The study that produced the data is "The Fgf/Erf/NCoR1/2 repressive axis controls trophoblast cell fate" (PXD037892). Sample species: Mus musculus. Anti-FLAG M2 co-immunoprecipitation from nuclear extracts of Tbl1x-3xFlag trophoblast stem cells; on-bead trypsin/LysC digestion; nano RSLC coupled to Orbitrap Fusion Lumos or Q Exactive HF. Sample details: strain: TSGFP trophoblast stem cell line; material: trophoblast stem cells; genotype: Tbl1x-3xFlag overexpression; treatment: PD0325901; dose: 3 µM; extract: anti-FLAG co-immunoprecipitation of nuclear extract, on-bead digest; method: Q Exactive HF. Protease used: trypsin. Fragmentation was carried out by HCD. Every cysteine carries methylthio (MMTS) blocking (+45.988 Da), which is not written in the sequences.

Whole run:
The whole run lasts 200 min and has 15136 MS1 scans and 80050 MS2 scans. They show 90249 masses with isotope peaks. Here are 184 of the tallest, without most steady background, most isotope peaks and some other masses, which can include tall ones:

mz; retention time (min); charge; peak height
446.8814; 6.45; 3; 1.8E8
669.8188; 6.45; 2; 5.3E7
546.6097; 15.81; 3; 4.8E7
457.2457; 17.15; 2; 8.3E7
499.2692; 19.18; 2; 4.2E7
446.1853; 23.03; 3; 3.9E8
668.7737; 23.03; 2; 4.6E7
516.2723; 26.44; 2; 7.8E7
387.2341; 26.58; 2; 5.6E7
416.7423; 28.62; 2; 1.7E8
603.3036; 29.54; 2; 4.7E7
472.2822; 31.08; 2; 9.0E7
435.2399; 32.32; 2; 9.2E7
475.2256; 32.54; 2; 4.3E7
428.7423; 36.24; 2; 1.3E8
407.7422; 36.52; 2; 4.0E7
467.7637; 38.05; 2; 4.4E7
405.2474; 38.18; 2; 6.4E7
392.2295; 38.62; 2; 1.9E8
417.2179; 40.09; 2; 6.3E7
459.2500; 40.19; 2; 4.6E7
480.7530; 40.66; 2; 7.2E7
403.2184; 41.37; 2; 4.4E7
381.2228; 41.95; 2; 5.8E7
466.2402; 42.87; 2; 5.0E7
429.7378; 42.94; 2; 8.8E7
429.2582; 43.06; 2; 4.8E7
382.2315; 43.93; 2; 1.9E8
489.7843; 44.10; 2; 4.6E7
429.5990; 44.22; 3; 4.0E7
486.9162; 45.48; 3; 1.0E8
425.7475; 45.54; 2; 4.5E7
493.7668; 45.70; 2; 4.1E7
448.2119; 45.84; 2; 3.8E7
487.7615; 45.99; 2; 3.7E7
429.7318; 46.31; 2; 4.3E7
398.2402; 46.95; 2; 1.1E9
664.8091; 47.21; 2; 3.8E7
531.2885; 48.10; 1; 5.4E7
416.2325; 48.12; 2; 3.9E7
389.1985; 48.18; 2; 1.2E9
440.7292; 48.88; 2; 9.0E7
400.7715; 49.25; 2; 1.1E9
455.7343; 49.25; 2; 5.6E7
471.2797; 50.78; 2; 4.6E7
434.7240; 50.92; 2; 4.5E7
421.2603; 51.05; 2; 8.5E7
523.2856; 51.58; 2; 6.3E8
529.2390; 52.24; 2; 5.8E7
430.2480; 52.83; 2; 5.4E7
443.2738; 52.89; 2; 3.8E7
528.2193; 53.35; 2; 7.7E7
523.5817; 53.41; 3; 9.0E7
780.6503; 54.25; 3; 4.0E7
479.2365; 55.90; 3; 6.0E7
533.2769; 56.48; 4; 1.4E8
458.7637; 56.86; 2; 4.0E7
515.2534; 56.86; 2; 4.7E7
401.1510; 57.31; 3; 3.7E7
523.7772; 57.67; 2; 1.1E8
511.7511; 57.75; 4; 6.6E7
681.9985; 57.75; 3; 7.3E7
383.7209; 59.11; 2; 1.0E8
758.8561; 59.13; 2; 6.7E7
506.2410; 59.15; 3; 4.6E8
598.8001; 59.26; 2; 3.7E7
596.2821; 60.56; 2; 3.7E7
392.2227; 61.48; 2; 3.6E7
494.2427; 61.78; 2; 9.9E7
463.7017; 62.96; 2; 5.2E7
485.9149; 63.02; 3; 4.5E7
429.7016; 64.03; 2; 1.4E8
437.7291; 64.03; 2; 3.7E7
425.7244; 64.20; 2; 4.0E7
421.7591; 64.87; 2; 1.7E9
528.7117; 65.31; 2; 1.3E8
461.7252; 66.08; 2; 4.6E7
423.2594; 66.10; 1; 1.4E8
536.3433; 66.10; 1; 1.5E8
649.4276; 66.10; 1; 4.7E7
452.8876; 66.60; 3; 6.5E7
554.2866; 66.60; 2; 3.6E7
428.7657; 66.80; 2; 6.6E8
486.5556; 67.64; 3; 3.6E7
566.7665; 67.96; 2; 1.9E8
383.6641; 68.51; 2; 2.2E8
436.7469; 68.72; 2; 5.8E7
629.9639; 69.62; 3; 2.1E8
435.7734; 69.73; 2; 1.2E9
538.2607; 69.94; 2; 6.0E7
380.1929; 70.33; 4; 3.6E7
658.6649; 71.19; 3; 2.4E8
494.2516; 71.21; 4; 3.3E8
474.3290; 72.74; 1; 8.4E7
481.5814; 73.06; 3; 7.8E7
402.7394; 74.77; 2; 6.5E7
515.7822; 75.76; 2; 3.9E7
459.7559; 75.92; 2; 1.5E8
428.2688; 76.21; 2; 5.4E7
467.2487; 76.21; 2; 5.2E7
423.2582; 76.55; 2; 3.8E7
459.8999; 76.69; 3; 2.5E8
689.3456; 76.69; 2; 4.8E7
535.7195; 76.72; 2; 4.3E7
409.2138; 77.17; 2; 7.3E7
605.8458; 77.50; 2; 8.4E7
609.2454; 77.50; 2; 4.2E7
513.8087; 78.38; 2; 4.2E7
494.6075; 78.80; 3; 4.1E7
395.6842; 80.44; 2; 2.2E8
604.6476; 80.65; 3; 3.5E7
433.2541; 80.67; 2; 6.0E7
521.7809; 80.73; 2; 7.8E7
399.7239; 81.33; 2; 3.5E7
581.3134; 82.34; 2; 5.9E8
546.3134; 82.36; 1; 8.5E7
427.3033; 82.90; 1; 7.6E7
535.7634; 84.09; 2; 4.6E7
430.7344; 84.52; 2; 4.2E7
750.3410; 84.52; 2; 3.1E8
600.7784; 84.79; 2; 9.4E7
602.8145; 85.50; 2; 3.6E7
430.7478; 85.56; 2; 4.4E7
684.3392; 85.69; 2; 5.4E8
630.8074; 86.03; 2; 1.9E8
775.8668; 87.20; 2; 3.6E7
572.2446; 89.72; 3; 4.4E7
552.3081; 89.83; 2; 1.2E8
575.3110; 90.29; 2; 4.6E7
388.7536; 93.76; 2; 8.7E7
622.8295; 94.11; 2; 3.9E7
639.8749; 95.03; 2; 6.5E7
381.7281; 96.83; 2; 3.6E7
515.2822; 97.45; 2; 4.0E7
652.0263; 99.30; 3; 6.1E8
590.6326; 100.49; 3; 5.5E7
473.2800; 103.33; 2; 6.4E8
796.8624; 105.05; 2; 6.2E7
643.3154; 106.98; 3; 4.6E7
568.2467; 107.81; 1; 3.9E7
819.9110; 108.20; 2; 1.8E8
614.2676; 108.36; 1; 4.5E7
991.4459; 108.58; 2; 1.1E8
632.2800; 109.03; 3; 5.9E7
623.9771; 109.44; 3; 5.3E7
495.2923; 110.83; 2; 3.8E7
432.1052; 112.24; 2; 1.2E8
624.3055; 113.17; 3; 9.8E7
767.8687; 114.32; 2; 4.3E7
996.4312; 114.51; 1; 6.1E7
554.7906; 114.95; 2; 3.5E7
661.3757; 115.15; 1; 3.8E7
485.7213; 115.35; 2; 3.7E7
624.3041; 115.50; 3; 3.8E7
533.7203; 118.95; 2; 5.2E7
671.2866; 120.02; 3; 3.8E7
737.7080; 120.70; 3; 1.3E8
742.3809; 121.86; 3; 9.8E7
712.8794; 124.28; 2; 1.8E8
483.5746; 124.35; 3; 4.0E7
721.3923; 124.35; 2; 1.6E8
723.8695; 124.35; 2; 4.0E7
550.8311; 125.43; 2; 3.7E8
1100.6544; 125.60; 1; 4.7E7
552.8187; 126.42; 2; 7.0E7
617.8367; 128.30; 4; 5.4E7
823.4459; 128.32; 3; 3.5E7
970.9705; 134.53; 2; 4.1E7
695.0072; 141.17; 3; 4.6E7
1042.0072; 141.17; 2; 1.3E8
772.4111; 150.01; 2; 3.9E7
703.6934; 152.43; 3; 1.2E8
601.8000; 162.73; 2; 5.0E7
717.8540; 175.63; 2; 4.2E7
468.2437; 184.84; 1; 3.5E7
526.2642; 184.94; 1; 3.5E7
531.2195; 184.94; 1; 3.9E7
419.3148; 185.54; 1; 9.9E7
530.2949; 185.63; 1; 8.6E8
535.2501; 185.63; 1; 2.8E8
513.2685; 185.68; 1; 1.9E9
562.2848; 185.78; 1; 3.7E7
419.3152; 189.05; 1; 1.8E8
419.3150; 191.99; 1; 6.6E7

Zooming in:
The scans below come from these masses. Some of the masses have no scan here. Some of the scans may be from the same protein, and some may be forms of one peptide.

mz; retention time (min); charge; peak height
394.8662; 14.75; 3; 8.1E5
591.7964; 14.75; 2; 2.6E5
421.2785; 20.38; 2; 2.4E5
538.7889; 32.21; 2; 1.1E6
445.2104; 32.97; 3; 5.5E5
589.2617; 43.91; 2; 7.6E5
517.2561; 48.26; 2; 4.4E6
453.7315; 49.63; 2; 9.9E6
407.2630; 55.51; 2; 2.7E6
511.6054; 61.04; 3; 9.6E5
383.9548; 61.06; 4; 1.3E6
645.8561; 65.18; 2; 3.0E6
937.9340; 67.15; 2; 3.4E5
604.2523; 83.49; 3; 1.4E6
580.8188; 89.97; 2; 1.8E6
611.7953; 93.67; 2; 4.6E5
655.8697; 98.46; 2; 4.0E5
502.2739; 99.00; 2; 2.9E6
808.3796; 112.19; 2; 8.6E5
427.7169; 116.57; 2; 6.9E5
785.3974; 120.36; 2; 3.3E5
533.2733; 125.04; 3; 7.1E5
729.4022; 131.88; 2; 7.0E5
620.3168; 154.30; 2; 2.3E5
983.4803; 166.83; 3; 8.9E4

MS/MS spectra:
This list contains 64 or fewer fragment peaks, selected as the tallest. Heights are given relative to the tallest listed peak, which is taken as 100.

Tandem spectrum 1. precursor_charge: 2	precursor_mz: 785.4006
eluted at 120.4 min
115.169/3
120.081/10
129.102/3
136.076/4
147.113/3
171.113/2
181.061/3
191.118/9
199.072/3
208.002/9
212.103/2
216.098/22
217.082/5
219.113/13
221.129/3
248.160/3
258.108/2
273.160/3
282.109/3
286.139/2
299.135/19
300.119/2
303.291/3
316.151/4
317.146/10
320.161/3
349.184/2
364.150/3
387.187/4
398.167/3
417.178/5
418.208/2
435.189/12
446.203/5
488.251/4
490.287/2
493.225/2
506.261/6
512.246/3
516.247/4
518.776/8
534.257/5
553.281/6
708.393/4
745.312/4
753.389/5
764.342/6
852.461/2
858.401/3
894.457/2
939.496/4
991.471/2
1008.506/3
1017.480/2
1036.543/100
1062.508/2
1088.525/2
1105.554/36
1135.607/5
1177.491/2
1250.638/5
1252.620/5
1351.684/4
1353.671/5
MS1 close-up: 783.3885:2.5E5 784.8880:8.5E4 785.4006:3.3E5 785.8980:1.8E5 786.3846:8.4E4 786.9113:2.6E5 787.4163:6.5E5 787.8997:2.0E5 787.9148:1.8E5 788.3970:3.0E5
Peptide matches:
* AFTDVPSVQIYSSR (confidence 0.99)
Fragment assignments: 349.184 -> y3 +SSR; 512.246 -> y4 +Y; 753.389 -> y6 +QI; 852.461 -> y7 +V; 939.496 -> y8 +S; 1036.543 -> y9 +P; 518.776 -> y9²⁺; 1135.607 -> y10 +V; 1250.638 -> y11 +D; 1351.684 -> y12 +T; 219.113 -> b2 +AF; 320.161 -> b3 +T; 435.189 -> b4 +D; 534.257 -> b5 +V; 417.178 -> b4-H2O; 516.247 -> b5-H2O; 191.118 -> a2; 506.261 -> a5; 199.072 -> int. TD-H2O; 217.082 -> int. TD; 316.151 -> int. TDV; 364.150 -> int. FTD; 120.081 -> imm F; 136.076 -> imm Y

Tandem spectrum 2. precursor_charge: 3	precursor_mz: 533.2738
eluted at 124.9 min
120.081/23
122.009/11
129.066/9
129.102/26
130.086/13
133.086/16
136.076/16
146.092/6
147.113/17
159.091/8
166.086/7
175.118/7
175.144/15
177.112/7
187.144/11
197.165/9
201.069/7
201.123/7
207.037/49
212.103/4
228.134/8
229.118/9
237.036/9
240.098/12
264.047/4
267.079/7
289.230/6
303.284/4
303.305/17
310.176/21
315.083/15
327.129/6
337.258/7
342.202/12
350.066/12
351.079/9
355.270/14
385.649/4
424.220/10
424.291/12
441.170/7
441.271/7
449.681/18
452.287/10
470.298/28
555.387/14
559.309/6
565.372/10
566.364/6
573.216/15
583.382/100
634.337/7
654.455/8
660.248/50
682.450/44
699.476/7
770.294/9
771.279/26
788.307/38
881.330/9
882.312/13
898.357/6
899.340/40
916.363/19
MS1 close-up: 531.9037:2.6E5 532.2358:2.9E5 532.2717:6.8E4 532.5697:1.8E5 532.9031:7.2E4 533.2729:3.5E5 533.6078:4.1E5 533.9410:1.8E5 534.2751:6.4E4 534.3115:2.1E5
Peptide matches:
* KLLDLVQQSCNYK (confidence 0.99)
Fragment assignments: 147.113 -> y1 +K; 310.176 -> y2 +Y; 424.220 -> y3 +N; 573.216 -> y4 +C; 660.248 -> y5 +S; 788.307 -> y6 +Q; 916.363 -> y7 +Q; 355.270 -> b3 +KLL; 470.298 -> b4 +D; 583.382 -> b5 +L; 682.450 -> b6 +V; 129.102 -> y1-H2O; 130.086 -> y1-NH3; 770.294 -> y6-H2O; 771.279 -> y6-NH3; 385.649 -> y6-H2O²⁺; 898.357 -> y7-H2O; 899.340 -> y7-NH3; 449.681 -> y7-H2O²⁺; 337.258 -> b3-H2O; 452.287 -> b4-H2O; 565.372 -> b5-H2O; 555.387 -> a5; 654.455 -> a6; 201.123 -> int. LD-CO; 228.134 -> int. VQ; 229.118 -> int. LD; 237.036 -> int. SC; 264.047 -> int. CN; 342.202 -> int. LLD; 351.079 -> int. SCN; 441.271 -> int. LDLV; 136.076 -> imm Y

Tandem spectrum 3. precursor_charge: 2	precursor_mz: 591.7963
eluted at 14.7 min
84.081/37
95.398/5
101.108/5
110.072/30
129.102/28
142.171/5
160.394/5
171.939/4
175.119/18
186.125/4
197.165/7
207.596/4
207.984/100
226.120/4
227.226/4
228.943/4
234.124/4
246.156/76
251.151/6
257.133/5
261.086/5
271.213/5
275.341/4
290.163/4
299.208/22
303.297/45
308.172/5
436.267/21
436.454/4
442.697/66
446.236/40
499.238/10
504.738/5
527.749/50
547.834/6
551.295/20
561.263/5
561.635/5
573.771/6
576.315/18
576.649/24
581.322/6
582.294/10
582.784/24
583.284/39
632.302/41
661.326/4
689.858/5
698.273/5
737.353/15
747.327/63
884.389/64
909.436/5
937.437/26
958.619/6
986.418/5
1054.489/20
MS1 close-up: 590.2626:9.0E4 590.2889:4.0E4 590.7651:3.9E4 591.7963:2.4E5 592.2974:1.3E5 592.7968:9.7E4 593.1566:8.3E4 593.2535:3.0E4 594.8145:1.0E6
Peptide matches:
* KGIHDADAEAR (confidence 0.99)
Fragment assignments: 175.119 -> y1 +R; 246.156 -> y2 +A; 446.236 -> y4 +AE; 561.263 -> y5 +D; 632.302 -> y6 +A; 747.327 -> y7 +D; 884.389 -> y8 +H; 442.697 -> y8²⁺; 499.238 -> y9²⁺ +I; 1054.489 -> y10 +G; 527.749 -> y10²⁺; 186.125 -> b2 +KG; 299.208 -> b3 +I; 436.267 -> b4 +H; 551.295 -> b5 +D; 737.353 -> b7 +AD; 937.437 -> b9 +AE; 504.738 -> b10²⁺ +A; 101.108 -> a1; 271.213 -> a3; 909.436 -> a9; 583.284 -> p-NH3²⁺; 251.151 -> int. IH; 308.172 -> int. GIH; 84.081 -> imm K-NH3; 110.072 -> imm H

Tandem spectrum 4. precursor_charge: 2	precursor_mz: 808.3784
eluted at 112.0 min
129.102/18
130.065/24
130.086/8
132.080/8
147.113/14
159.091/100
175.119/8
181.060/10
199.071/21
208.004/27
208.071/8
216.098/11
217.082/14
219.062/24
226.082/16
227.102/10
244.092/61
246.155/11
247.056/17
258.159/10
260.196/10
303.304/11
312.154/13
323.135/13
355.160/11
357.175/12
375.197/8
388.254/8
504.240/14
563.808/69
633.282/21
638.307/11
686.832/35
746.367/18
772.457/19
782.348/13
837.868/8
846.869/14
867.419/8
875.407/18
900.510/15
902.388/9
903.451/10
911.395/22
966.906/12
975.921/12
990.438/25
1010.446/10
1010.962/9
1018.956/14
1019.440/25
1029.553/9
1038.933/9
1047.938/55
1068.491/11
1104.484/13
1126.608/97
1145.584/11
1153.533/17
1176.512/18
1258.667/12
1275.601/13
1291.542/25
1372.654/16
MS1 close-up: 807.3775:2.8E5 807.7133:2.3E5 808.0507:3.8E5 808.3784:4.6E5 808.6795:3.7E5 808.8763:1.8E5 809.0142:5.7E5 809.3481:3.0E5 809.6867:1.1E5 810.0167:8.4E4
Peptide matches:
* ENPCPEQGDVIQIK (confidence 0.99)
Fragment assignments: 147.113 -> y1 +K; 260.196 -> y2 +I; 388.254 -> y3 +Q; 772.457 -> y7; 900.510 -> y8 +Q; 1029.553 -> y9 +E; 1126.608 -> y10 +P; 563.808 -> y10²⁺; 1275.601 -> y11 +C; 638.307 -> y11²⁺; 1372.654 -> y12 +P; 686.832 -> y12²⁺; 244.092 -> b2 +EN; 129.102 -> y1-H2O; 130.086 -> y1-NH3; 226.082 -> b2-H2O; 323.135 -> b3-H2O; 216.098 -> a2; 355.160 -> int. PEQ
Likely also present: ESLGSEEESGKDWDELEEEAR [z=3] - 175.119 -> y1; 217.082 -> b2; 246.155 -> y2; 375.197 -> y3; 504.240 -> y4; 633.282 -> y5; 746.367 -> y6; 875.407 -> y7; 990.438 -> y8; 1176.512 -> y9; 1291.542 -> y10

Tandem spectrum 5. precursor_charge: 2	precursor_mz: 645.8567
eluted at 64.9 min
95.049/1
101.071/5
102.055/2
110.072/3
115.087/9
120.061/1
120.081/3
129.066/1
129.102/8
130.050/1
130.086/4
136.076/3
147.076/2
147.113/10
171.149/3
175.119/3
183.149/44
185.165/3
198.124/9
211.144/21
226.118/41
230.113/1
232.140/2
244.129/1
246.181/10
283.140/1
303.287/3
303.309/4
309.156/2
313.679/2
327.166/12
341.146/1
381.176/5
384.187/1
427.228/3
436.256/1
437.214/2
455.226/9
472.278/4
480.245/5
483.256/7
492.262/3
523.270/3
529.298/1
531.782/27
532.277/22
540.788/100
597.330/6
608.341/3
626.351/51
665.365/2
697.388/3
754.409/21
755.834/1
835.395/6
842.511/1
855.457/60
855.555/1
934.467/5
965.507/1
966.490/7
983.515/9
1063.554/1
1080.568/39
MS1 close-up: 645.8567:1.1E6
Peptide matches:
* PLPQTGAPGPEVK (confidence 0.99)
Fragment assignments: 147.113 -> y1 +K; 246.181 -> y2 +V; 472.278 -> y4 +PE; 529.298 -> y5 +G; 626.351 -> y6 +P; 313.679 -> y6²⁺; 697.388 -> y7 +A; 754.409 -> y8 +G; 855.457 -> y9 +T; 983.515 -> y10 +Q; 492.262 -> y10²⁺; 1080.568 -> y11 +P; 540.788 -> y11²⁺; 597.330 -> y12²⁺ +L; 211.144 -> b2 +PL; 436.256 -> b4 +PQ; 665.365 -> b7 +TGA; 129.102 -> y1-H2O; 130.086 -> y1-NH3; 608.341 -> y6-H2O; 965.507 -> y10-H2O; 966.490 -> y10-NH3; 483.256 -> y10-H2O²⁺; 531.782 -> y11-H2O²⁺; 532.277 -> y11-NH3²⁺; 183.149 -> a2; 129.066 -> int. GA; 198.124 -> int. PQ-CO; 226.118 -> int. PQ; 230.113 -> int. QT; 283.140 -> int. GAPG; 309.156 -> int. PQT-H2O; 327.166 -> int. PQT; 381.176 -> int. PGPE; 384.187 -> int. PQTG; 455.226 -> int. PQTGA; 480.245 -> int. PGPEV; 101.071 -> imm Q; 102.055 -> imm E

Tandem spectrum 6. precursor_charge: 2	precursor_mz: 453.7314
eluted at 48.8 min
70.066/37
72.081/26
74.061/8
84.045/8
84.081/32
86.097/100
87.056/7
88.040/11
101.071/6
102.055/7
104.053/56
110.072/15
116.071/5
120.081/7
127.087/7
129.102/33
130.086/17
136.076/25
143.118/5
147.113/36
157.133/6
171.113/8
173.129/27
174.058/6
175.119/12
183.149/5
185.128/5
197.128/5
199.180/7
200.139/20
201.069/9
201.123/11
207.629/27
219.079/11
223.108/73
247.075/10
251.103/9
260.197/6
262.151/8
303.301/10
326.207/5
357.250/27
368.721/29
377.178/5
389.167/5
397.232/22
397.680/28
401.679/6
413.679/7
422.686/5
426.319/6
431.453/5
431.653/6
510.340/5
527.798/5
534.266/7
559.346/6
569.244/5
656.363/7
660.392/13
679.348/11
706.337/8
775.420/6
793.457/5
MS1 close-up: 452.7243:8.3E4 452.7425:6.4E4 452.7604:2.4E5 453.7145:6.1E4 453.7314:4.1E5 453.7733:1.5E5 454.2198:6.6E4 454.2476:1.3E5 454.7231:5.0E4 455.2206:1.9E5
Peptide matches:
* MDTTTPLK (confidence 0.99)
Fragment assignments: 147.113 -> y1 +K; 260.197 -> y2 +L; 357.250 -> y3 +P; 559.346 -> y5 +TT; 660.392 -> y6 +T; 775.420 -> y7 +D; 247.075 -> b2 +MD; 129.102 -> y1-H2O; 130.086 -> y1-NH3; 219.079 -> a2; 70.066 -> imm P; 74.061 -> imm T; 84.081 -> imm K-NH3; 86.097 -> imm L/I; 88.040 -> imm D; 104.053 -> imm M

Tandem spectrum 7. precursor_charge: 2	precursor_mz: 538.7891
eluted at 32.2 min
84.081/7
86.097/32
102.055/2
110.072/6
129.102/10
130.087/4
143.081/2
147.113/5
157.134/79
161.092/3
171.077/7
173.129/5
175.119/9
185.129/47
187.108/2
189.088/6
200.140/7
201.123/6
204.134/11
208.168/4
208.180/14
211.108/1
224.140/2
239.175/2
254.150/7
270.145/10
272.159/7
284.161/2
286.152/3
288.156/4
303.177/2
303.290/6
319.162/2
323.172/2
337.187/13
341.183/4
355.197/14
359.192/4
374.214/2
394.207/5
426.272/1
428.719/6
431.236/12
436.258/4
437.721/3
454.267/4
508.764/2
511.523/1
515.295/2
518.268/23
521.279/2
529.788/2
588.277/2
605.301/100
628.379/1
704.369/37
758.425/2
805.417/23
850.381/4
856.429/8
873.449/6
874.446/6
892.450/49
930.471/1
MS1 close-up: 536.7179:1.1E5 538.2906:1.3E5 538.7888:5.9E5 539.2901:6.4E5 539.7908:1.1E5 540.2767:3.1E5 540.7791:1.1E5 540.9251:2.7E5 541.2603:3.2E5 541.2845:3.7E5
Peptide matches:
* ALSTVSSGAQR (confidence 0.99)
Fragment assignments: 175.119 -> y1 +R; 303.177 -> y2 +Q; 374.214 -> y3 +A; 431.236 -> y4 +G; 518.268 -> y5 +S; 605.301 -> y6 +S; 704.369 -> y7 +V; 805.417 -> y8 +T; 892.450 -> y9 +S; 185.129 -> b2 +AL; 272.159 -> b3 +S; 286.152 -> y2-NH3; 588.277 -> y6-NH3; 394.207 -> y8-H2O²⁺; 874.446 -> y9-H2O; 437.721 -> y9-H2O²⁺; 254.150 -> b3-H2O; 355.197 -> b4-H2O; 454.267 -> b5-H2O; 157.134 -> a2; 529.788 -> p-H2O²⁺; 161.092 -> int. ST-CO; 171.077 -> int. ST-H2O; 173.129 -> int. LS-CO; 187.108 -> int. VS; 189.088 -> int. ST; 201.123 -> int. LS; 270.145 -> int. STV-H2O; 288.156 -> int. STV; 86.097 -> imm L/I

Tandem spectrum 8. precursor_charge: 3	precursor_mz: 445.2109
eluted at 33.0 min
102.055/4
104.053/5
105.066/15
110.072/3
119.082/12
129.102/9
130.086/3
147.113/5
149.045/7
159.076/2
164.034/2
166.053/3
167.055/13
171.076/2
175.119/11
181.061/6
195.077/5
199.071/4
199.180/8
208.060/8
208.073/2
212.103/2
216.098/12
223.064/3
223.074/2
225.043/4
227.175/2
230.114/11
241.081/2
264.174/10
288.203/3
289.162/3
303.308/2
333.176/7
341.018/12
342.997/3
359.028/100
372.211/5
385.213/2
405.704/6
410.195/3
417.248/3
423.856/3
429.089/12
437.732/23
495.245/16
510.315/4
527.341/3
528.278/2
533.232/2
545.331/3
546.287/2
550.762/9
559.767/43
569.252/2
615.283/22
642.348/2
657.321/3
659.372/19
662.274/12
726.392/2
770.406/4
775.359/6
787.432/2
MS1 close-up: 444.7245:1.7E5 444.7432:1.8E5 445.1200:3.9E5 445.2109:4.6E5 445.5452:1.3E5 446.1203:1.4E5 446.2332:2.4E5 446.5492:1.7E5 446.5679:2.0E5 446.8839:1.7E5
Peptide matches:
* SQEDMSEPVRR (confidence 0.99)
Fragment assignments: 175.119 -> y1 +R; 527.341 -> y4 +PVR; 264.174 -> y4²⁺; 372.211 -> y6²⁺ +SE; 437.732 -> y7²⁺ +M; 495.245 -> y8²⁺ +D; 559.767 -> y9²⁺ +E; 216.098 -> b2 +SQ; 510.315 -> y4-NH3; 726.392 -> y6-NH3; 550.762 -> y9-H2O²⁺; 615.283 -> y10-NH3²⁺; 199.071 -> b2-NH3; 102.055 -> imm E; 104.053 -> imm M
Likely also present: TQNVLGEK [z=2] - 147.113 -> y1; 230.114 -> b2; 333.176 -> y3; 545.331 -> y5; 659.372 -> y6; 787.432 -> y7

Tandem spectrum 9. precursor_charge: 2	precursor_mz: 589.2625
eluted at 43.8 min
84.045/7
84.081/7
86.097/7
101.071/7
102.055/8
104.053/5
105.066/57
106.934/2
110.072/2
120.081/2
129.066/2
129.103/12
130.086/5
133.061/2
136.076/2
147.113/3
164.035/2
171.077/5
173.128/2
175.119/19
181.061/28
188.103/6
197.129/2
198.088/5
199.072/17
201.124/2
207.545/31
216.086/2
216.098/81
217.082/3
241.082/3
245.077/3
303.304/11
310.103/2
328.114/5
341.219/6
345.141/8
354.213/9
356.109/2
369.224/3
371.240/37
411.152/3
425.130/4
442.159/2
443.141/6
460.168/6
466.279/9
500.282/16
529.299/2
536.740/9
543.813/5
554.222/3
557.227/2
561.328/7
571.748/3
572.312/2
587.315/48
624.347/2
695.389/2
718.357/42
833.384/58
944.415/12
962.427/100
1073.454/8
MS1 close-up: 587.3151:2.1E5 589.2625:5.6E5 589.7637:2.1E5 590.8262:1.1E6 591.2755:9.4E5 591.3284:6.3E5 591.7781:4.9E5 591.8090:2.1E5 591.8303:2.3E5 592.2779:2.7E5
Relative to scan 8, this peptide measures about 156.10 Da lighter. Shared peaks include scan 8's b2 and y1. Shifted by that mass: that scan's y4 to 371.240 (y3 here).
Peptide matches:
* SQEDMSEPVR (confidence 0.99)
Fragment assignments: 175.119 -> y1 +R; 371.240 -> y3 +PV; 500.282 -> y4 +E; 587.315 -> y5 +S; 718.357 -> y6 +M; 833.384 -> y7 +D; 962.427 -> y8 +E; 216.098 -> b2 +SQ; 345.141 -> b3 +E; 460.168 -> b4 +D; 354.213 -> y3-NH3; 944.415 -> y8-H2O; 1073.454 -> y9-NH3; 536.740 -> y9-H2O²⁺; 198.088 -> b2-H2O; 199.072 -> b2-NH3; 328.114 -> b3-NH3; 442.159 -> b4-H2O; 443.141 -> b4-NH3; 188.103 -> a2; 197.129 -> int. PV; 217.082 -> int. SE; 245.077 -> int. ED; 84.045 -> imm E-H2O; 101.071 -> imm Q; 102.055 -> imm E; 104.053 -> imm M

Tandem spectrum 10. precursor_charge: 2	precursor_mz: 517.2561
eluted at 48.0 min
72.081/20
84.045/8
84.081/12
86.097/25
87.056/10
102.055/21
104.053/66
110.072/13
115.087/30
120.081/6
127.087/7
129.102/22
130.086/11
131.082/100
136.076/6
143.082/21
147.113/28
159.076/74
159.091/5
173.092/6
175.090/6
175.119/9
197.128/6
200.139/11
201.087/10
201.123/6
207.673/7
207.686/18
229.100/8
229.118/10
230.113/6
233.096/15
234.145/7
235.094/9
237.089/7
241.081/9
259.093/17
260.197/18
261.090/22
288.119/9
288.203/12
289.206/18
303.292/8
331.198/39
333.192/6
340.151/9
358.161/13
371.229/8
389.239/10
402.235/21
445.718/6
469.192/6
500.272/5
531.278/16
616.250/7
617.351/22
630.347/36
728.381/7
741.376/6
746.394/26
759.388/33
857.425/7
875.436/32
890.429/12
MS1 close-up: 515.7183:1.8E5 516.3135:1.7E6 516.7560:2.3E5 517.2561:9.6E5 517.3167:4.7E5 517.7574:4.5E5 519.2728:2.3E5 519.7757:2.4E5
Peptide matches:
* SAEEVEEIK (confidence 0.99)
Fragment assignments: 147.113 -> y1 +K; 260.197 -> y2 +I; 389.239 -> y3 +E; 617.351 -> y5 +VE; 746.394 -> y6 +E; 875.436 -> y7 +E; 159.076 -> b2 +SA; 288.119 -> b3 +E; 129.102 -> y1-H2O; 130.086 -> y1-NH3; 371.229 -> y3-H2O; 500.272 -> y4-H2O; 728.381 -> y6-H2O; 857.425 -> y7-H2O; 131.082 -> a2; 340.151 -> int. EEV-H2O; 358.161 -> int. EEV; 72.081 -> imm V; 84.045 -> imm E-H2O; 84.081 -> imm K-NH3; 86.097 -> imm L/I; 102.055 -> imm E
Likely also present: AAMEVEAPSK [z=2] - 143.082 -> b2; 234.145 -> y2; 331.198 -> y3; 402.235 -> y4; 531.278 -> y5; 630.347 -> y6; 759.388 -> y7; 890.429 -> y8

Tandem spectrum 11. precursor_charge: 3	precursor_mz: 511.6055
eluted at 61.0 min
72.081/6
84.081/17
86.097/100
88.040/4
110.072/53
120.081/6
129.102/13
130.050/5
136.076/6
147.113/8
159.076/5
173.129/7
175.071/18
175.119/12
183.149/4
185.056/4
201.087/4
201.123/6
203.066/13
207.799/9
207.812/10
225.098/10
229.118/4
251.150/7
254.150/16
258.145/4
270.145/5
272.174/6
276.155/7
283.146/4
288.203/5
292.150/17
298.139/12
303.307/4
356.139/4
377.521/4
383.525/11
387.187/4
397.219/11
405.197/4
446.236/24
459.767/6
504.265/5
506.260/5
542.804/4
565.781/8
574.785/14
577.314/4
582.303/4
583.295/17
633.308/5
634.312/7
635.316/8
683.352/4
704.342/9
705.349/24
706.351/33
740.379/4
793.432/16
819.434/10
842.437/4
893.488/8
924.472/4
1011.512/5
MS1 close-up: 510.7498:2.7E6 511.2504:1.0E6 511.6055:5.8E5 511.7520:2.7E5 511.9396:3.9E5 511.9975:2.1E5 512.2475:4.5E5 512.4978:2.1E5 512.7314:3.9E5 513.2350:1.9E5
Peptide matches:
* ASLLHSMPLHSSPR (confidence 0.99)
Fragment assignments: 175.119 -> y1 +R; 272.174 -> y2 +P; 446.236 -> y4 +SS; 583.295 -> y5 +H; 292.150 -> y5²⁺; 793.432 -> y7 +PL; 397.219 -> y7²⁺; 924.472 -> y8 +M; 1011.512 -> y9 +S; 506.260 -> y9²⁺; 574.785 -> y10²⁺ +H; 159.076 -> b2 +AS; 740.379 -> b7; 283.146 -> y5-H2O²⁺; 565.781 -> y10-H2O²⁺; 254.150 -> b3-H2O; 173.129 -> int. SL-CO; 175.071 -> int. SS; 201.123 -> int. SL; 225.098 -> int. HS; 251.150 -> int. LH; 356.139 -> int. HSM; 86.097 -> imm L/I; 110.072 -> imm H

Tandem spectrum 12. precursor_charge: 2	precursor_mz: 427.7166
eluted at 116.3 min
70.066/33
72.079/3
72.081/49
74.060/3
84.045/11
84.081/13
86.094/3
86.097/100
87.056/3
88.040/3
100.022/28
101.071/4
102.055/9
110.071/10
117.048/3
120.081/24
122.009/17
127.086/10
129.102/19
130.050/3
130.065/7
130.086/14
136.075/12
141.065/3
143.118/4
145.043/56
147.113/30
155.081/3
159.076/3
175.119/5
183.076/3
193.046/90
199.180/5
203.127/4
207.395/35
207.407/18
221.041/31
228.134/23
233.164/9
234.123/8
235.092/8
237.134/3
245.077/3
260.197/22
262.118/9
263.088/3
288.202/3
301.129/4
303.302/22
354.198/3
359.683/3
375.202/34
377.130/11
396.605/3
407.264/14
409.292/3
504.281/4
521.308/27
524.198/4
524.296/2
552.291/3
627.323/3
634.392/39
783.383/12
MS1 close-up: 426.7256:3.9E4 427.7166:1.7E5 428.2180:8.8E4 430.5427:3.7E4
Peptide matches:
* ACLNFLK (confidence 0.99)
Fragment assignments: 147.113 -> y1 +K; 260.197 -> y2 +L; 407.264 -> y3 +F; 521.308 -> y4 +N; 634.392 -> y5 +L; 783.383 -> y6 +C; 221.041 -> b2 +AC; 129.102 -> y1-H2O; 130.086 -> y1-NH3; 504.281 -> y4-NH3; 193.046 -> a2; 228.134 -> int. LN; 234.123 -> int. NF-CO; 235.092 -> int. CL-CO; 262.118 -> int. NF; 263.088 -> int. CL; 375.202 -> int. LNF; 377.130 -> int. CLN; 524.198 -> int. CLNF; 84.081 -> imm K-NH3; 86.097 -> imm L/I; 87.056 -> imm N; 120.081 -> imm F

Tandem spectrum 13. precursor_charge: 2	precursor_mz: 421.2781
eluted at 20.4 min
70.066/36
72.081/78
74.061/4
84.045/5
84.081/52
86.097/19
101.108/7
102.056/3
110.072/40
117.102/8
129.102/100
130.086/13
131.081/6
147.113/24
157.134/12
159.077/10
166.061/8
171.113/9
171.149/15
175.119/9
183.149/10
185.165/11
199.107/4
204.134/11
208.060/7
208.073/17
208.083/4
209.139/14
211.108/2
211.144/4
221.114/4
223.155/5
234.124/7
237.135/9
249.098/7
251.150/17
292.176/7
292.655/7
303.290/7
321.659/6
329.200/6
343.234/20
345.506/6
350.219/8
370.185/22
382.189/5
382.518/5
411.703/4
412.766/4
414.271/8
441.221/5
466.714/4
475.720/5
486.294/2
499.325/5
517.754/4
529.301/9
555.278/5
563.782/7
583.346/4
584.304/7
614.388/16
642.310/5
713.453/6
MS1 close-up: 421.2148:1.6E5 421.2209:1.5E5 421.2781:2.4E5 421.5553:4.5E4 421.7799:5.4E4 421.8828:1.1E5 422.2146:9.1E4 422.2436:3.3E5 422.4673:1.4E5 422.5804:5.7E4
Peptide matches:
* KVTVAPVK (confidence 0.98)
Fragment assignments: 147.113 -> y1 +K; 343.234 -> y3 +PV; 414.271 -> y4 +A; 614.388 -> y6 +TV; 713.453 -> y7 +V; 499.325 -> b5; 129.102 -> y1-H2O; 130.086 -> y1-NH3; 211.144 -> b2-NH3; 101.108 -> a1; 412.766 -> p-NH3²⁺; 70.066 -> imm P; 72.081 -> imm V; 74.061 -> imm T; 84.081 -> imm K-NH3

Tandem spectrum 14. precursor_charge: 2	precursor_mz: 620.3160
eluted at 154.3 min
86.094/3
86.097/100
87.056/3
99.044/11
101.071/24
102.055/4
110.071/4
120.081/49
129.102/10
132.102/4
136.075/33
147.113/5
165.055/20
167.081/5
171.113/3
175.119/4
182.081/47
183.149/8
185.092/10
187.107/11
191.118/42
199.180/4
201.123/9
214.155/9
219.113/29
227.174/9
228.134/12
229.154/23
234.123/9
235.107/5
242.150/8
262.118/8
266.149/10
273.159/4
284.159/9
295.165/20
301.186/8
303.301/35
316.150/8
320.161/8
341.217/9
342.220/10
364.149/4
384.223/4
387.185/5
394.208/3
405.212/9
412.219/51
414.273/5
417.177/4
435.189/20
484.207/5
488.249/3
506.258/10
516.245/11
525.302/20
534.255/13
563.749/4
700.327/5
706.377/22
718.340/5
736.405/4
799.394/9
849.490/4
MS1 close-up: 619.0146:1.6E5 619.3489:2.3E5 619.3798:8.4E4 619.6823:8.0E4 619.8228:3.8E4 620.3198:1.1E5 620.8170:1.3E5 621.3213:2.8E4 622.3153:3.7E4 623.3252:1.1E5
Against scan 1, this peptide measures about 330.17 Da lighter. Shared peaks include that scan's b2, b3, b4 and b5. Shifted by that mass: scan 1's y4 to 182.081 (y1 here), y9 to 706.377 (y6 here).
Peptide matches:
* AFTDVPSVQIY (confidence 0.99)
Fragment assignments: 182.081 -> y1 +Y; 295.165 -> y2 +I; 706.377 -> y6; 219.113 -> b2 +AF; 320.161 -> b3 +T; 435.189 -> b4 +D; 534.255 -> b5 +V; 718.340 -> b7 +PS; 405.212 -> y3-H2O; 417.177 -> b4-H2O; 516.245 -> b5-H2O; 700.327 -> b7-H2O; 799.394 -> b8-H2O; 191.118 -> a2; 506.258 -> a5; 167.081 -> int. PS-H2O; 185.092 -> int. PS; 187.107 -> int. SV; 214.155 -> int. QI-CO; 228.134 -> int. VQ; 242.150 -> int. QI; 266.149 -> int. VPS-H2O; 284.159 -> int. VPS; 316.150 -> int. TDV; 341.217 -> int. VQI; 364.149 -> int. FTD; 412.219 -> int. PSVQ; 525.302 -> int. PSVQI; 86.097 -> imm L/I; 101.071 -> imm Q; 120.081 -> imm F; 136.075 -> imm Y

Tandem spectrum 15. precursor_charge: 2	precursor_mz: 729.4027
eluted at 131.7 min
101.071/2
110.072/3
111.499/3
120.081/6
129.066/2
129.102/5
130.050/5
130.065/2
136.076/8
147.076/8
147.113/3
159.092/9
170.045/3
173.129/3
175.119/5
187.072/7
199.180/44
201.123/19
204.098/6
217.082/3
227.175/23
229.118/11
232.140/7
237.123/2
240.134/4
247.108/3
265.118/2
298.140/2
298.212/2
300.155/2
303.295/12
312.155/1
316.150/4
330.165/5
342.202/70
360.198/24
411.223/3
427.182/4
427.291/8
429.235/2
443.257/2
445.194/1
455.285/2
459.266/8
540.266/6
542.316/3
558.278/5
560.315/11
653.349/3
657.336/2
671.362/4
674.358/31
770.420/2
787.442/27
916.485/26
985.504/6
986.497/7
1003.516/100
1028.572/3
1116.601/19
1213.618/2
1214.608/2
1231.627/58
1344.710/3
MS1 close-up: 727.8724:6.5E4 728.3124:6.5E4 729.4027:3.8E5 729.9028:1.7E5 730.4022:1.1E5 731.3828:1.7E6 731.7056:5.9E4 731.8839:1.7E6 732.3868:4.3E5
Peptide matches:
* LLDISELNTVGAGR (confidence 0.99)
Fragment assignments: 175.119 -> y1 +R; 232.140 -> y2 +G; 360.198 -> y4 +GA; 459.266 -> y5 +V; 560.315 -> y6 +T; 674.358 -> y7 +N; 787.442 -> y8 +L; 916.485 -> y9 +E; 1003.516 -> y10 +S; 1116.601 -> y11 +I; 1231.627 -> y12 +D; 1344.710 -> y13 +L; 227.175 -> b2 +LL; 342.202 -> b3 +D; 455.285 -> b4 +I; 542.316 -> b5 +S; 671.362 -> b6 +E; 657.336 -> y7-NH3; 770.420 -> y8-NH3; 985.504 -> y10-H2O; 986.497 -> y10-NH3; 1213.618 -> y12-H2O; 1214.608 -> y12-NH3; 653.349 -> b6-H2O; 199.180 -> a2; 427.291 -> a4; 101.071 -> int. GA-CO; 129.066 -> int. GA; 173.129 -> int. IS-CO; 201.123 -> int. IS; 217.082 -> int. SE; 229.118 -> int. LD; 298.140 -> int. DIS-H2O; 312.155 -> int. ISE-H2O; 316.150 -> int. DIS; 330.165 -> int. ISE; 429.235 -> int. LDIS; 445.194 -> int. DISE

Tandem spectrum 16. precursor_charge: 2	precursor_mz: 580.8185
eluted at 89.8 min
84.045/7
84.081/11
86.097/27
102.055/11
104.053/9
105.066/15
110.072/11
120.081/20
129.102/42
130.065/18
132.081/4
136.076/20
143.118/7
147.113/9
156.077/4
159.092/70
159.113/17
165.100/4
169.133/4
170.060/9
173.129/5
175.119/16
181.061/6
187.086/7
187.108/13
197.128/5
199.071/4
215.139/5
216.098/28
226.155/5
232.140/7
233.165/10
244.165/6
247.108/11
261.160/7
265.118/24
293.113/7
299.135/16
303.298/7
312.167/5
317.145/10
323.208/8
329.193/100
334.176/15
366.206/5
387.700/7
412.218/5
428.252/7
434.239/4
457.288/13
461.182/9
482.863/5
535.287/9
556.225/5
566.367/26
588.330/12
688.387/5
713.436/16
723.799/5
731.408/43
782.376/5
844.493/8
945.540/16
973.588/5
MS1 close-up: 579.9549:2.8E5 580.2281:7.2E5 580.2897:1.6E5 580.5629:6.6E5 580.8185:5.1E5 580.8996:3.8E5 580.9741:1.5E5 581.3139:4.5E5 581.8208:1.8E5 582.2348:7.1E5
Peptide matches:
* SQTLPVTTWK (confidence 0.99)
Fragment assignments: 147.113 -> y1 +K; 434.239 -> y3 +TW; 535.287 -> y4 +T; 731.408 -> y6 +PV; 366.206 -> y6²⁺; 844.493 -> y7 +L; 945.540 -> y8 +T; 216.098 -> b2 +SQ; 317.145 -> b3 +T; 129.102 -> y1-H2O; 199.071 -> b2-NH3; 299.135 -> b3-H2O; 412.218 -> b4-H2O; 84.045 -> imm Q-NH3; 84.081 -> imm K-NH3; 86.097 -> imm L/I; 159.092 -> imm W

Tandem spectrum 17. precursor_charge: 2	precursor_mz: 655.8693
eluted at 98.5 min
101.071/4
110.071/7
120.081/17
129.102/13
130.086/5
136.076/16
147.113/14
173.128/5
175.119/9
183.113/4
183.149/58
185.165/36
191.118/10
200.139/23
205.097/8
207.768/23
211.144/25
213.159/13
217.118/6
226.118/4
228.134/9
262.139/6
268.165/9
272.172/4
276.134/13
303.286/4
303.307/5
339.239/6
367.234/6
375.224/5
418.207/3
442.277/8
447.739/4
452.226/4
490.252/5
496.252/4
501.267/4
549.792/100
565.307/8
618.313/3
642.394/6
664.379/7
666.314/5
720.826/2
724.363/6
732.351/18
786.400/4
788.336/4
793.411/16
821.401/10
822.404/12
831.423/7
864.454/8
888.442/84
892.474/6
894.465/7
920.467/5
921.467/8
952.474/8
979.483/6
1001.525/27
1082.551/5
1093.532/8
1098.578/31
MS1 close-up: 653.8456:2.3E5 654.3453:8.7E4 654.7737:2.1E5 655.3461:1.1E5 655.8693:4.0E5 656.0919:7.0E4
Peptide matches:
* LVPLGVNQDLDK (confidence 0.99)
Fragment assignments: 147.113 -> y1 +K; 262.139 -> y2 +D; 375.224 -> y3 +L; 490.252 -> y4 +D; 618.313 -> y5 +Q; 732.351 -> y6 +N; 831.423 -> y7 +V; 888.442 -> y8 +G; 1001.525 -> y9 +L; 501.267 -> y9²⁺; 1098.578 -> y10 +P; 549.792 -> y10²⁺; 213.159 -> b2 +LV; 129.102 -> y1-H2O; 130.086 -> y1-NH3; 185.165 -> a2; 183.149 -> int. PL-CO; 211.144 -> int. PL; 268.165 -> int. PLG; 367.234 -> int. VPLG; 101.071 -> imm Q

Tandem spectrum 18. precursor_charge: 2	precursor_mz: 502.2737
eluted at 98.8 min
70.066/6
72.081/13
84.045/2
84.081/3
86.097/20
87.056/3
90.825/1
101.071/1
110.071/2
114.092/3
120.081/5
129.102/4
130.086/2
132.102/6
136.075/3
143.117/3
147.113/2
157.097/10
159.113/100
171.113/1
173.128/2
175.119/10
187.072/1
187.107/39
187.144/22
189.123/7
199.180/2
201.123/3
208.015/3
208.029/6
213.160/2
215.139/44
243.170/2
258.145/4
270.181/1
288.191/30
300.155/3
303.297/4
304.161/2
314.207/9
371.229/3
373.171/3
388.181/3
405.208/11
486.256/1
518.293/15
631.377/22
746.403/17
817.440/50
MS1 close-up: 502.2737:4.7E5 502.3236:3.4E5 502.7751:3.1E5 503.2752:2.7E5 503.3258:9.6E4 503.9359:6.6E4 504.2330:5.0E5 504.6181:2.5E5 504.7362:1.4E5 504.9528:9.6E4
Peptide matches:
* SVADLITER (confidence 0.99)
Fragment assignments: 175.119 -> y1 +R; 304.161 -> y2 +E; 405.208 -> y3 +T; 518.293 -> y4 +I; 631.377 -> y5 +L; 746.403 -> y6 +D; 817.440 -> y7 +A; 187.107 -> b2 +SV; 258.145 -> b3 +A; 373.171 -> b4 +D; 486.256 -> b5 +L; 388.181 -> y3-NH3; 159.113 -> a2; 143.117 -> int. VA-CO; 171.113 -> int. VA; 187.072 -> int. AD; 187.144 -> int. IT-CO; 215.139 -> int. IT; 300.155 -> int. ADL; 72.081 -> imm V; 84.045 -> imm E-H2O; 86.097 -> imm L/I

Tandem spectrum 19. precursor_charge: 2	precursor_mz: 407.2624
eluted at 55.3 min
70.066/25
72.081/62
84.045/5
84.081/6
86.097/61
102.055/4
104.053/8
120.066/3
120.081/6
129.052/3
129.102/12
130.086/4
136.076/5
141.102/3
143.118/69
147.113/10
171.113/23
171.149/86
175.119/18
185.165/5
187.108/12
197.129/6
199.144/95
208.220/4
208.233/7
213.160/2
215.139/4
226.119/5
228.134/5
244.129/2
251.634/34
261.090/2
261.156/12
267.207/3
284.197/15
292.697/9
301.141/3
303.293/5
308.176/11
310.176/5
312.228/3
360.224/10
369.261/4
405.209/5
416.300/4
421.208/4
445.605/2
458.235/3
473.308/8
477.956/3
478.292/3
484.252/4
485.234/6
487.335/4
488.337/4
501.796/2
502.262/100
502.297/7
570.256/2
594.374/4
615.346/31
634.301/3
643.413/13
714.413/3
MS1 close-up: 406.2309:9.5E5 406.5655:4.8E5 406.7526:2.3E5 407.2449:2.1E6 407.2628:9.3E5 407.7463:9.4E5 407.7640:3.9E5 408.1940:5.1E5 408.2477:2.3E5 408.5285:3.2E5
Peptide matches:
* GILGVNLK (confidence 0.30)
* something unlisted (confidence 0.70)
Fragment assignments: 147.113 -> y1 +K; 473.308 -> y4 +VNL; 643.413 -> y6 +LG; 171.113 -> b2 +GI; 284.197 -> b3 +L; 129.102 -> y1-H2O; 130.086 -> y1-NH3; 143.118 -> a2; 72.081 -> imm V; 84.081 -> imm K-NH3; 86.097 -> imm L/I
Likely also present: VVIPTER [z=2] - 175.119 -> y1; 199.144 -> b2; 312.228 -> b3; 405.209 -> y3; 502.262 -> y4; 615.346 -> y5; 714.413 -> y6

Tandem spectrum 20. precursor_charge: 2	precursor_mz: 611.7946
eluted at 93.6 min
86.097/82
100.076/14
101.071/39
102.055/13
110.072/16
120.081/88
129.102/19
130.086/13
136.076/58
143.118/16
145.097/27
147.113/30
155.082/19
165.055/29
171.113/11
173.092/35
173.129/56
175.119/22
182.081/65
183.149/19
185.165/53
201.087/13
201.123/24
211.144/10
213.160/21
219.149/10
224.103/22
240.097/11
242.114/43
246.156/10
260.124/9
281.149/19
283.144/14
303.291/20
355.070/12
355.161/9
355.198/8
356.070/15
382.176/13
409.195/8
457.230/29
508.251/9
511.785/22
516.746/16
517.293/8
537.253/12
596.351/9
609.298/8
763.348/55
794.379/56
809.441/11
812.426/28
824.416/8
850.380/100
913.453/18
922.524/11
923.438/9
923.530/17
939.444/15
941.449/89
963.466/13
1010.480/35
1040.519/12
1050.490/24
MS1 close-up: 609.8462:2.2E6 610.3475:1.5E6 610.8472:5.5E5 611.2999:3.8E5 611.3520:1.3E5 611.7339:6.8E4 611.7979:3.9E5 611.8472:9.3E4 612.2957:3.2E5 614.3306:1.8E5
Peptide matches:
* ATSISPEQCIK (confidence 0.99)
Fragment assignments: 147.113 -> y1 +K; 409.195 -> y3 +CI; 537.253 -> y4 +Q; 763.348 -> y6 +PE; 382.176 -> y6²⁺; 850.380 -> y7 +S; 963.466 -> y8 +I; 1050.490 -> y9 +S; 173.092 -> b2 +AT; 260.124 -> b3 +S; 129.102 -> y1-H2O; 130.086 -> y1-NH3; 516.746 -> y9-H2O²⁺; 155.082 -> b2-H2O; 242.114 -> b3-H2O; 355.198 -> b4-H2O; 145.097 -> a2; 355.161 -> int. PEQ; 86.097 -> imm L/I; 101.071 -> imm Q; 102.055 -> imm E

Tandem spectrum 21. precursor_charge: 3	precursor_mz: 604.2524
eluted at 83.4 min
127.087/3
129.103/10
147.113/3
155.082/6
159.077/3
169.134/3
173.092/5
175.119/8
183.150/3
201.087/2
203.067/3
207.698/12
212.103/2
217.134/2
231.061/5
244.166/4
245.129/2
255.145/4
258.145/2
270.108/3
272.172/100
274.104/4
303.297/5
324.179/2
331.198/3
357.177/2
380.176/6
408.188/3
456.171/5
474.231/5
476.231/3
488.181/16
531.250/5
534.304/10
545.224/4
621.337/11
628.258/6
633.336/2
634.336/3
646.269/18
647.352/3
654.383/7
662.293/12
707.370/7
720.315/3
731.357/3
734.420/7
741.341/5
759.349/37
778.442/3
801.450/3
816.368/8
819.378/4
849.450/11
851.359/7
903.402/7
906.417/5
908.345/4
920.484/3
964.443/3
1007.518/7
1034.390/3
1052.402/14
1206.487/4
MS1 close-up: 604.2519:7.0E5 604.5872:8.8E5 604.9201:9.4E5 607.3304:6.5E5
Peptide matches:
* KEDGDTICSGPGMSDPR (confidence 0.99)
Fragment assignments: 175.119 -> y1 +R; 272.172 -> y2 +P; 474.231 -> y4 +SD; 662.293 -> y6 +GM; 816.368 -> y8 +GP; 903.402 -> y9 +S; 258.145 -> b2 +KE; 545.224 -> b5 +DGD; 646.269 -> b6 +T; 759.349 -> b7 +I; 380.176 -> b7²⁺; 908.345 -> b8 +C; 1052.402 -> b10 +SG; 1206.487 -> b12 +PG; 255.145 -> y2-NH3; 628.258 -> b6-H2O; 741.341 -> b7-H2O; 1034.390 -> b10-H2O; 731.357 -> a7; 127.087 -> int. GP-CO; 155.082 -> int. GP; 203.067 -> int. SD; 212.103 -> int. GPG; 274.104 -> int. GDT; 488.181 -> int. PGMSD

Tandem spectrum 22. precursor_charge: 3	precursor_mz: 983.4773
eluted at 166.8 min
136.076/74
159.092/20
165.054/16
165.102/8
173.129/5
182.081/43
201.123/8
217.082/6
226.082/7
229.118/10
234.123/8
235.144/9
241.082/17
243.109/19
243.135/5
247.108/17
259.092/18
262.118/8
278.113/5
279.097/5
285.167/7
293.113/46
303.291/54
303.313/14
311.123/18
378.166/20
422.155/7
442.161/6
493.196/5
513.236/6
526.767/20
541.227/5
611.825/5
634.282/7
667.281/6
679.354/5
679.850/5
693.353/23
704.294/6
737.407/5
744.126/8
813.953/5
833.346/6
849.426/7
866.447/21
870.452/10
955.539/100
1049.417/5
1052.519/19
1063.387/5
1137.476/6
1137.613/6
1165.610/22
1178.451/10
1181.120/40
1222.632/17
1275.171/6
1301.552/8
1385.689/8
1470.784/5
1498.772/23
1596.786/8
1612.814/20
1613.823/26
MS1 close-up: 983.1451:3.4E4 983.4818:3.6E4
Peptide matches:
* QRPGQGLEWIGYIYIGNGYTEYNEK (confidence 0.90)
Fragment assignments: 285.167 -> b2 +QR; 737.407 -> b7; 866.447 -> b8 +E; 1052.519 -> b9 +W; 526.767 -> b9²⁺; 1165.610 -> b10 +I; 1222.632 -> b11 +G; 611.825 -> b11²⁺; 1385.689 -> b12 +Y; 693.353 -> b12²⁺; 1498.772 -> b13 +I; 849.426 -> b8-NH3; 1137.613 -> a10; 1470.784 -> a13; 243.109 -> int. GQG; 136.076 -> imm Y; 159.092 -> imm W

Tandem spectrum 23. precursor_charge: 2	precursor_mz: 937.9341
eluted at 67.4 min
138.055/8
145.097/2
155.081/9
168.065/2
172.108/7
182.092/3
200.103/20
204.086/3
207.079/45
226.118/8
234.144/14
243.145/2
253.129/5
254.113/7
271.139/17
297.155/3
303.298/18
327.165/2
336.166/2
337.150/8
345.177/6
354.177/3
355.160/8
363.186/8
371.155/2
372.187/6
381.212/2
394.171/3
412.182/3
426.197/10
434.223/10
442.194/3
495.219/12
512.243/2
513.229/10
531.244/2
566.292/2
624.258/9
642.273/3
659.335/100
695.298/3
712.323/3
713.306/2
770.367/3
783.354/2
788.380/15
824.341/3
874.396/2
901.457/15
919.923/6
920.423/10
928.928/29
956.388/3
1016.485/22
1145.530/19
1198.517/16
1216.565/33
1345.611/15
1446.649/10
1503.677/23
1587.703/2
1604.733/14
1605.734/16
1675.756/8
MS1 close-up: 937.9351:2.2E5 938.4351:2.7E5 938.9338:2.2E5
Peptide matches:
* QAATGTEAEDLEPQAESK (confidence 0.99)
Fragment assignments: 234.144 -> y2 +SK; 363.186 -> y3 +E; 434.223 -> y4 +A; 659.335 -> y6 +PQ; 788.380 -> y7 +E; 901.457 -> y8 +L; 1016.485 -> y9 +D; 1145.530 -> y10 +E; 1216.565 -> y11 +A; 1345.611 -> y12 +E; 1446.649 -> y13 +T; 1503.677 -> y14 +G; 1604.733 -> y15 +T; 1675.756 -> y16 +A; 200.103 -> b2 +QA; 271.139 -> b3 +A; 372.187 -> b4 +T; 345.177 -> y3-H2O; 770.367 -> y7-H2O; 1587.703 -> y15-NH3; 182.092 -> b2-H2O; 253.129 -> b3-H2O; 254.113 -> b3-NH3; 354.177 -> b4-H2O; 355.160 -> b4-NH3; 412.182 -> b5-NH3; 512.243 -> b6-H2O; 513.229 -> b6-NH3; 642.273 -> b7-NH3; 712.323 -> b8-H2O; 713.306 -> b8-NH3; 956.388 -> b10-H2O; 1198.517 -> b12-H2O; 172.108 -> a2; 243.145 -> a3; 928.928 -> p-H2O²⁺; 226.118 -> int. PQ; 297.155 -> int. PQA; 426.197 -> int. EPQA; 1605.734 -> y15 isotope

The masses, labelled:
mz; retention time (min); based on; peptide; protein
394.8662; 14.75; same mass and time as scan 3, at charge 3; KGIHDADAEAR; Clasp2
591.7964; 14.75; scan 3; KGIHDADAEAR; Clasp2
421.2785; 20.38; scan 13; KVTVAPVK; Taf4b
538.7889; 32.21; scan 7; ALSTVSSGAQR; Clasp2
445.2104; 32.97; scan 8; SQEDMSEPVRR; Clasp2
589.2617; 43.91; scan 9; SQEDMSEPVR; Clasp2
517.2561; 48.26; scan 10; SAEEVEEIK; Ppil4
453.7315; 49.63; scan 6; MDTTTPLK; Nelfa
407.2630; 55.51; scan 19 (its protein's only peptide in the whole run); GILGVNLK (only a guess); Socs6, if the peptide is right (rests on one peptide)
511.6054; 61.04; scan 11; ASLLHSMPLHSSPR; Clasp2
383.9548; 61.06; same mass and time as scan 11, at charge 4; ASLLHSMPLHSSPR; Clasp2
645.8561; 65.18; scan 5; PLPQTGAPGPEVK; Exoc3l4
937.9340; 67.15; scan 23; QAATGTEAEDLEPQAESK; Exoc3l4
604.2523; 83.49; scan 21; KEDGDTICSGPGMSDPR; Clasp2
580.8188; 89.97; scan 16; SQTLPVTTWK; Exoc3l4
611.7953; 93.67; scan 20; ATSISPEQCIK; Clasp2
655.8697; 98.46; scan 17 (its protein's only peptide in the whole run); LVPLGVNQDLDK; Brpf1 (rests on one peptide)
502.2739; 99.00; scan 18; SVADLITER; Exoc3l4
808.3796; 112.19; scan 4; ENPCPEQGDVIQIK; Nelfa
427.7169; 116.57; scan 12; ACLNFLK; Ppil4
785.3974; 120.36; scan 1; AFTDVPSVQIYSSR; Clasp2
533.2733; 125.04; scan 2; KLLDLVQQSCNYK; Snu13
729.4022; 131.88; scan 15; LLDISELNTVGAGR; Nelfa
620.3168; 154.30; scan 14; AFTDVPSVQIY; Clasp2
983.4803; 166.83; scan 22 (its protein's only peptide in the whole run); QRPGQGLEWIGYIYIGNGYTEYNEK; Ighv1-58 (rests on one peptide)

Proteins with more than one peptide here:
- Scans 1, 3, 7, 8, 9, 11, 14, 20 and 21: 9 peptides of CLIP-associating protein 2 (Clasp2, Q8BRT1). These scans cover residues 79-92, 267-277, 478-488, 947-957, 961-977, 994-1007 and 1163-1173 of its 1286 residues.
- Scans 4, 6 and 15: 3 peptides of Negative elongation factor A (Nelfa, Q8BG30). These scans cover residues 208-215, 256-269 and 470-483 of its 530 residues.
- Scans 5, 16, 18 and 23: 4 peptides of Exocyst complex component 3-like protein 4 (Exoc3l4, Q6DIA2). These scans cover residues 2-14, 22-31 and 119-145 of its 721 residues.
- Scans 10 and 12: 2 peptides of Peptidyl-prolyl cis-trans isomerase-like 4 (Ppil4, Q9CXG3). These scans cover residues 24-30 and 204-212 of its 492 residues.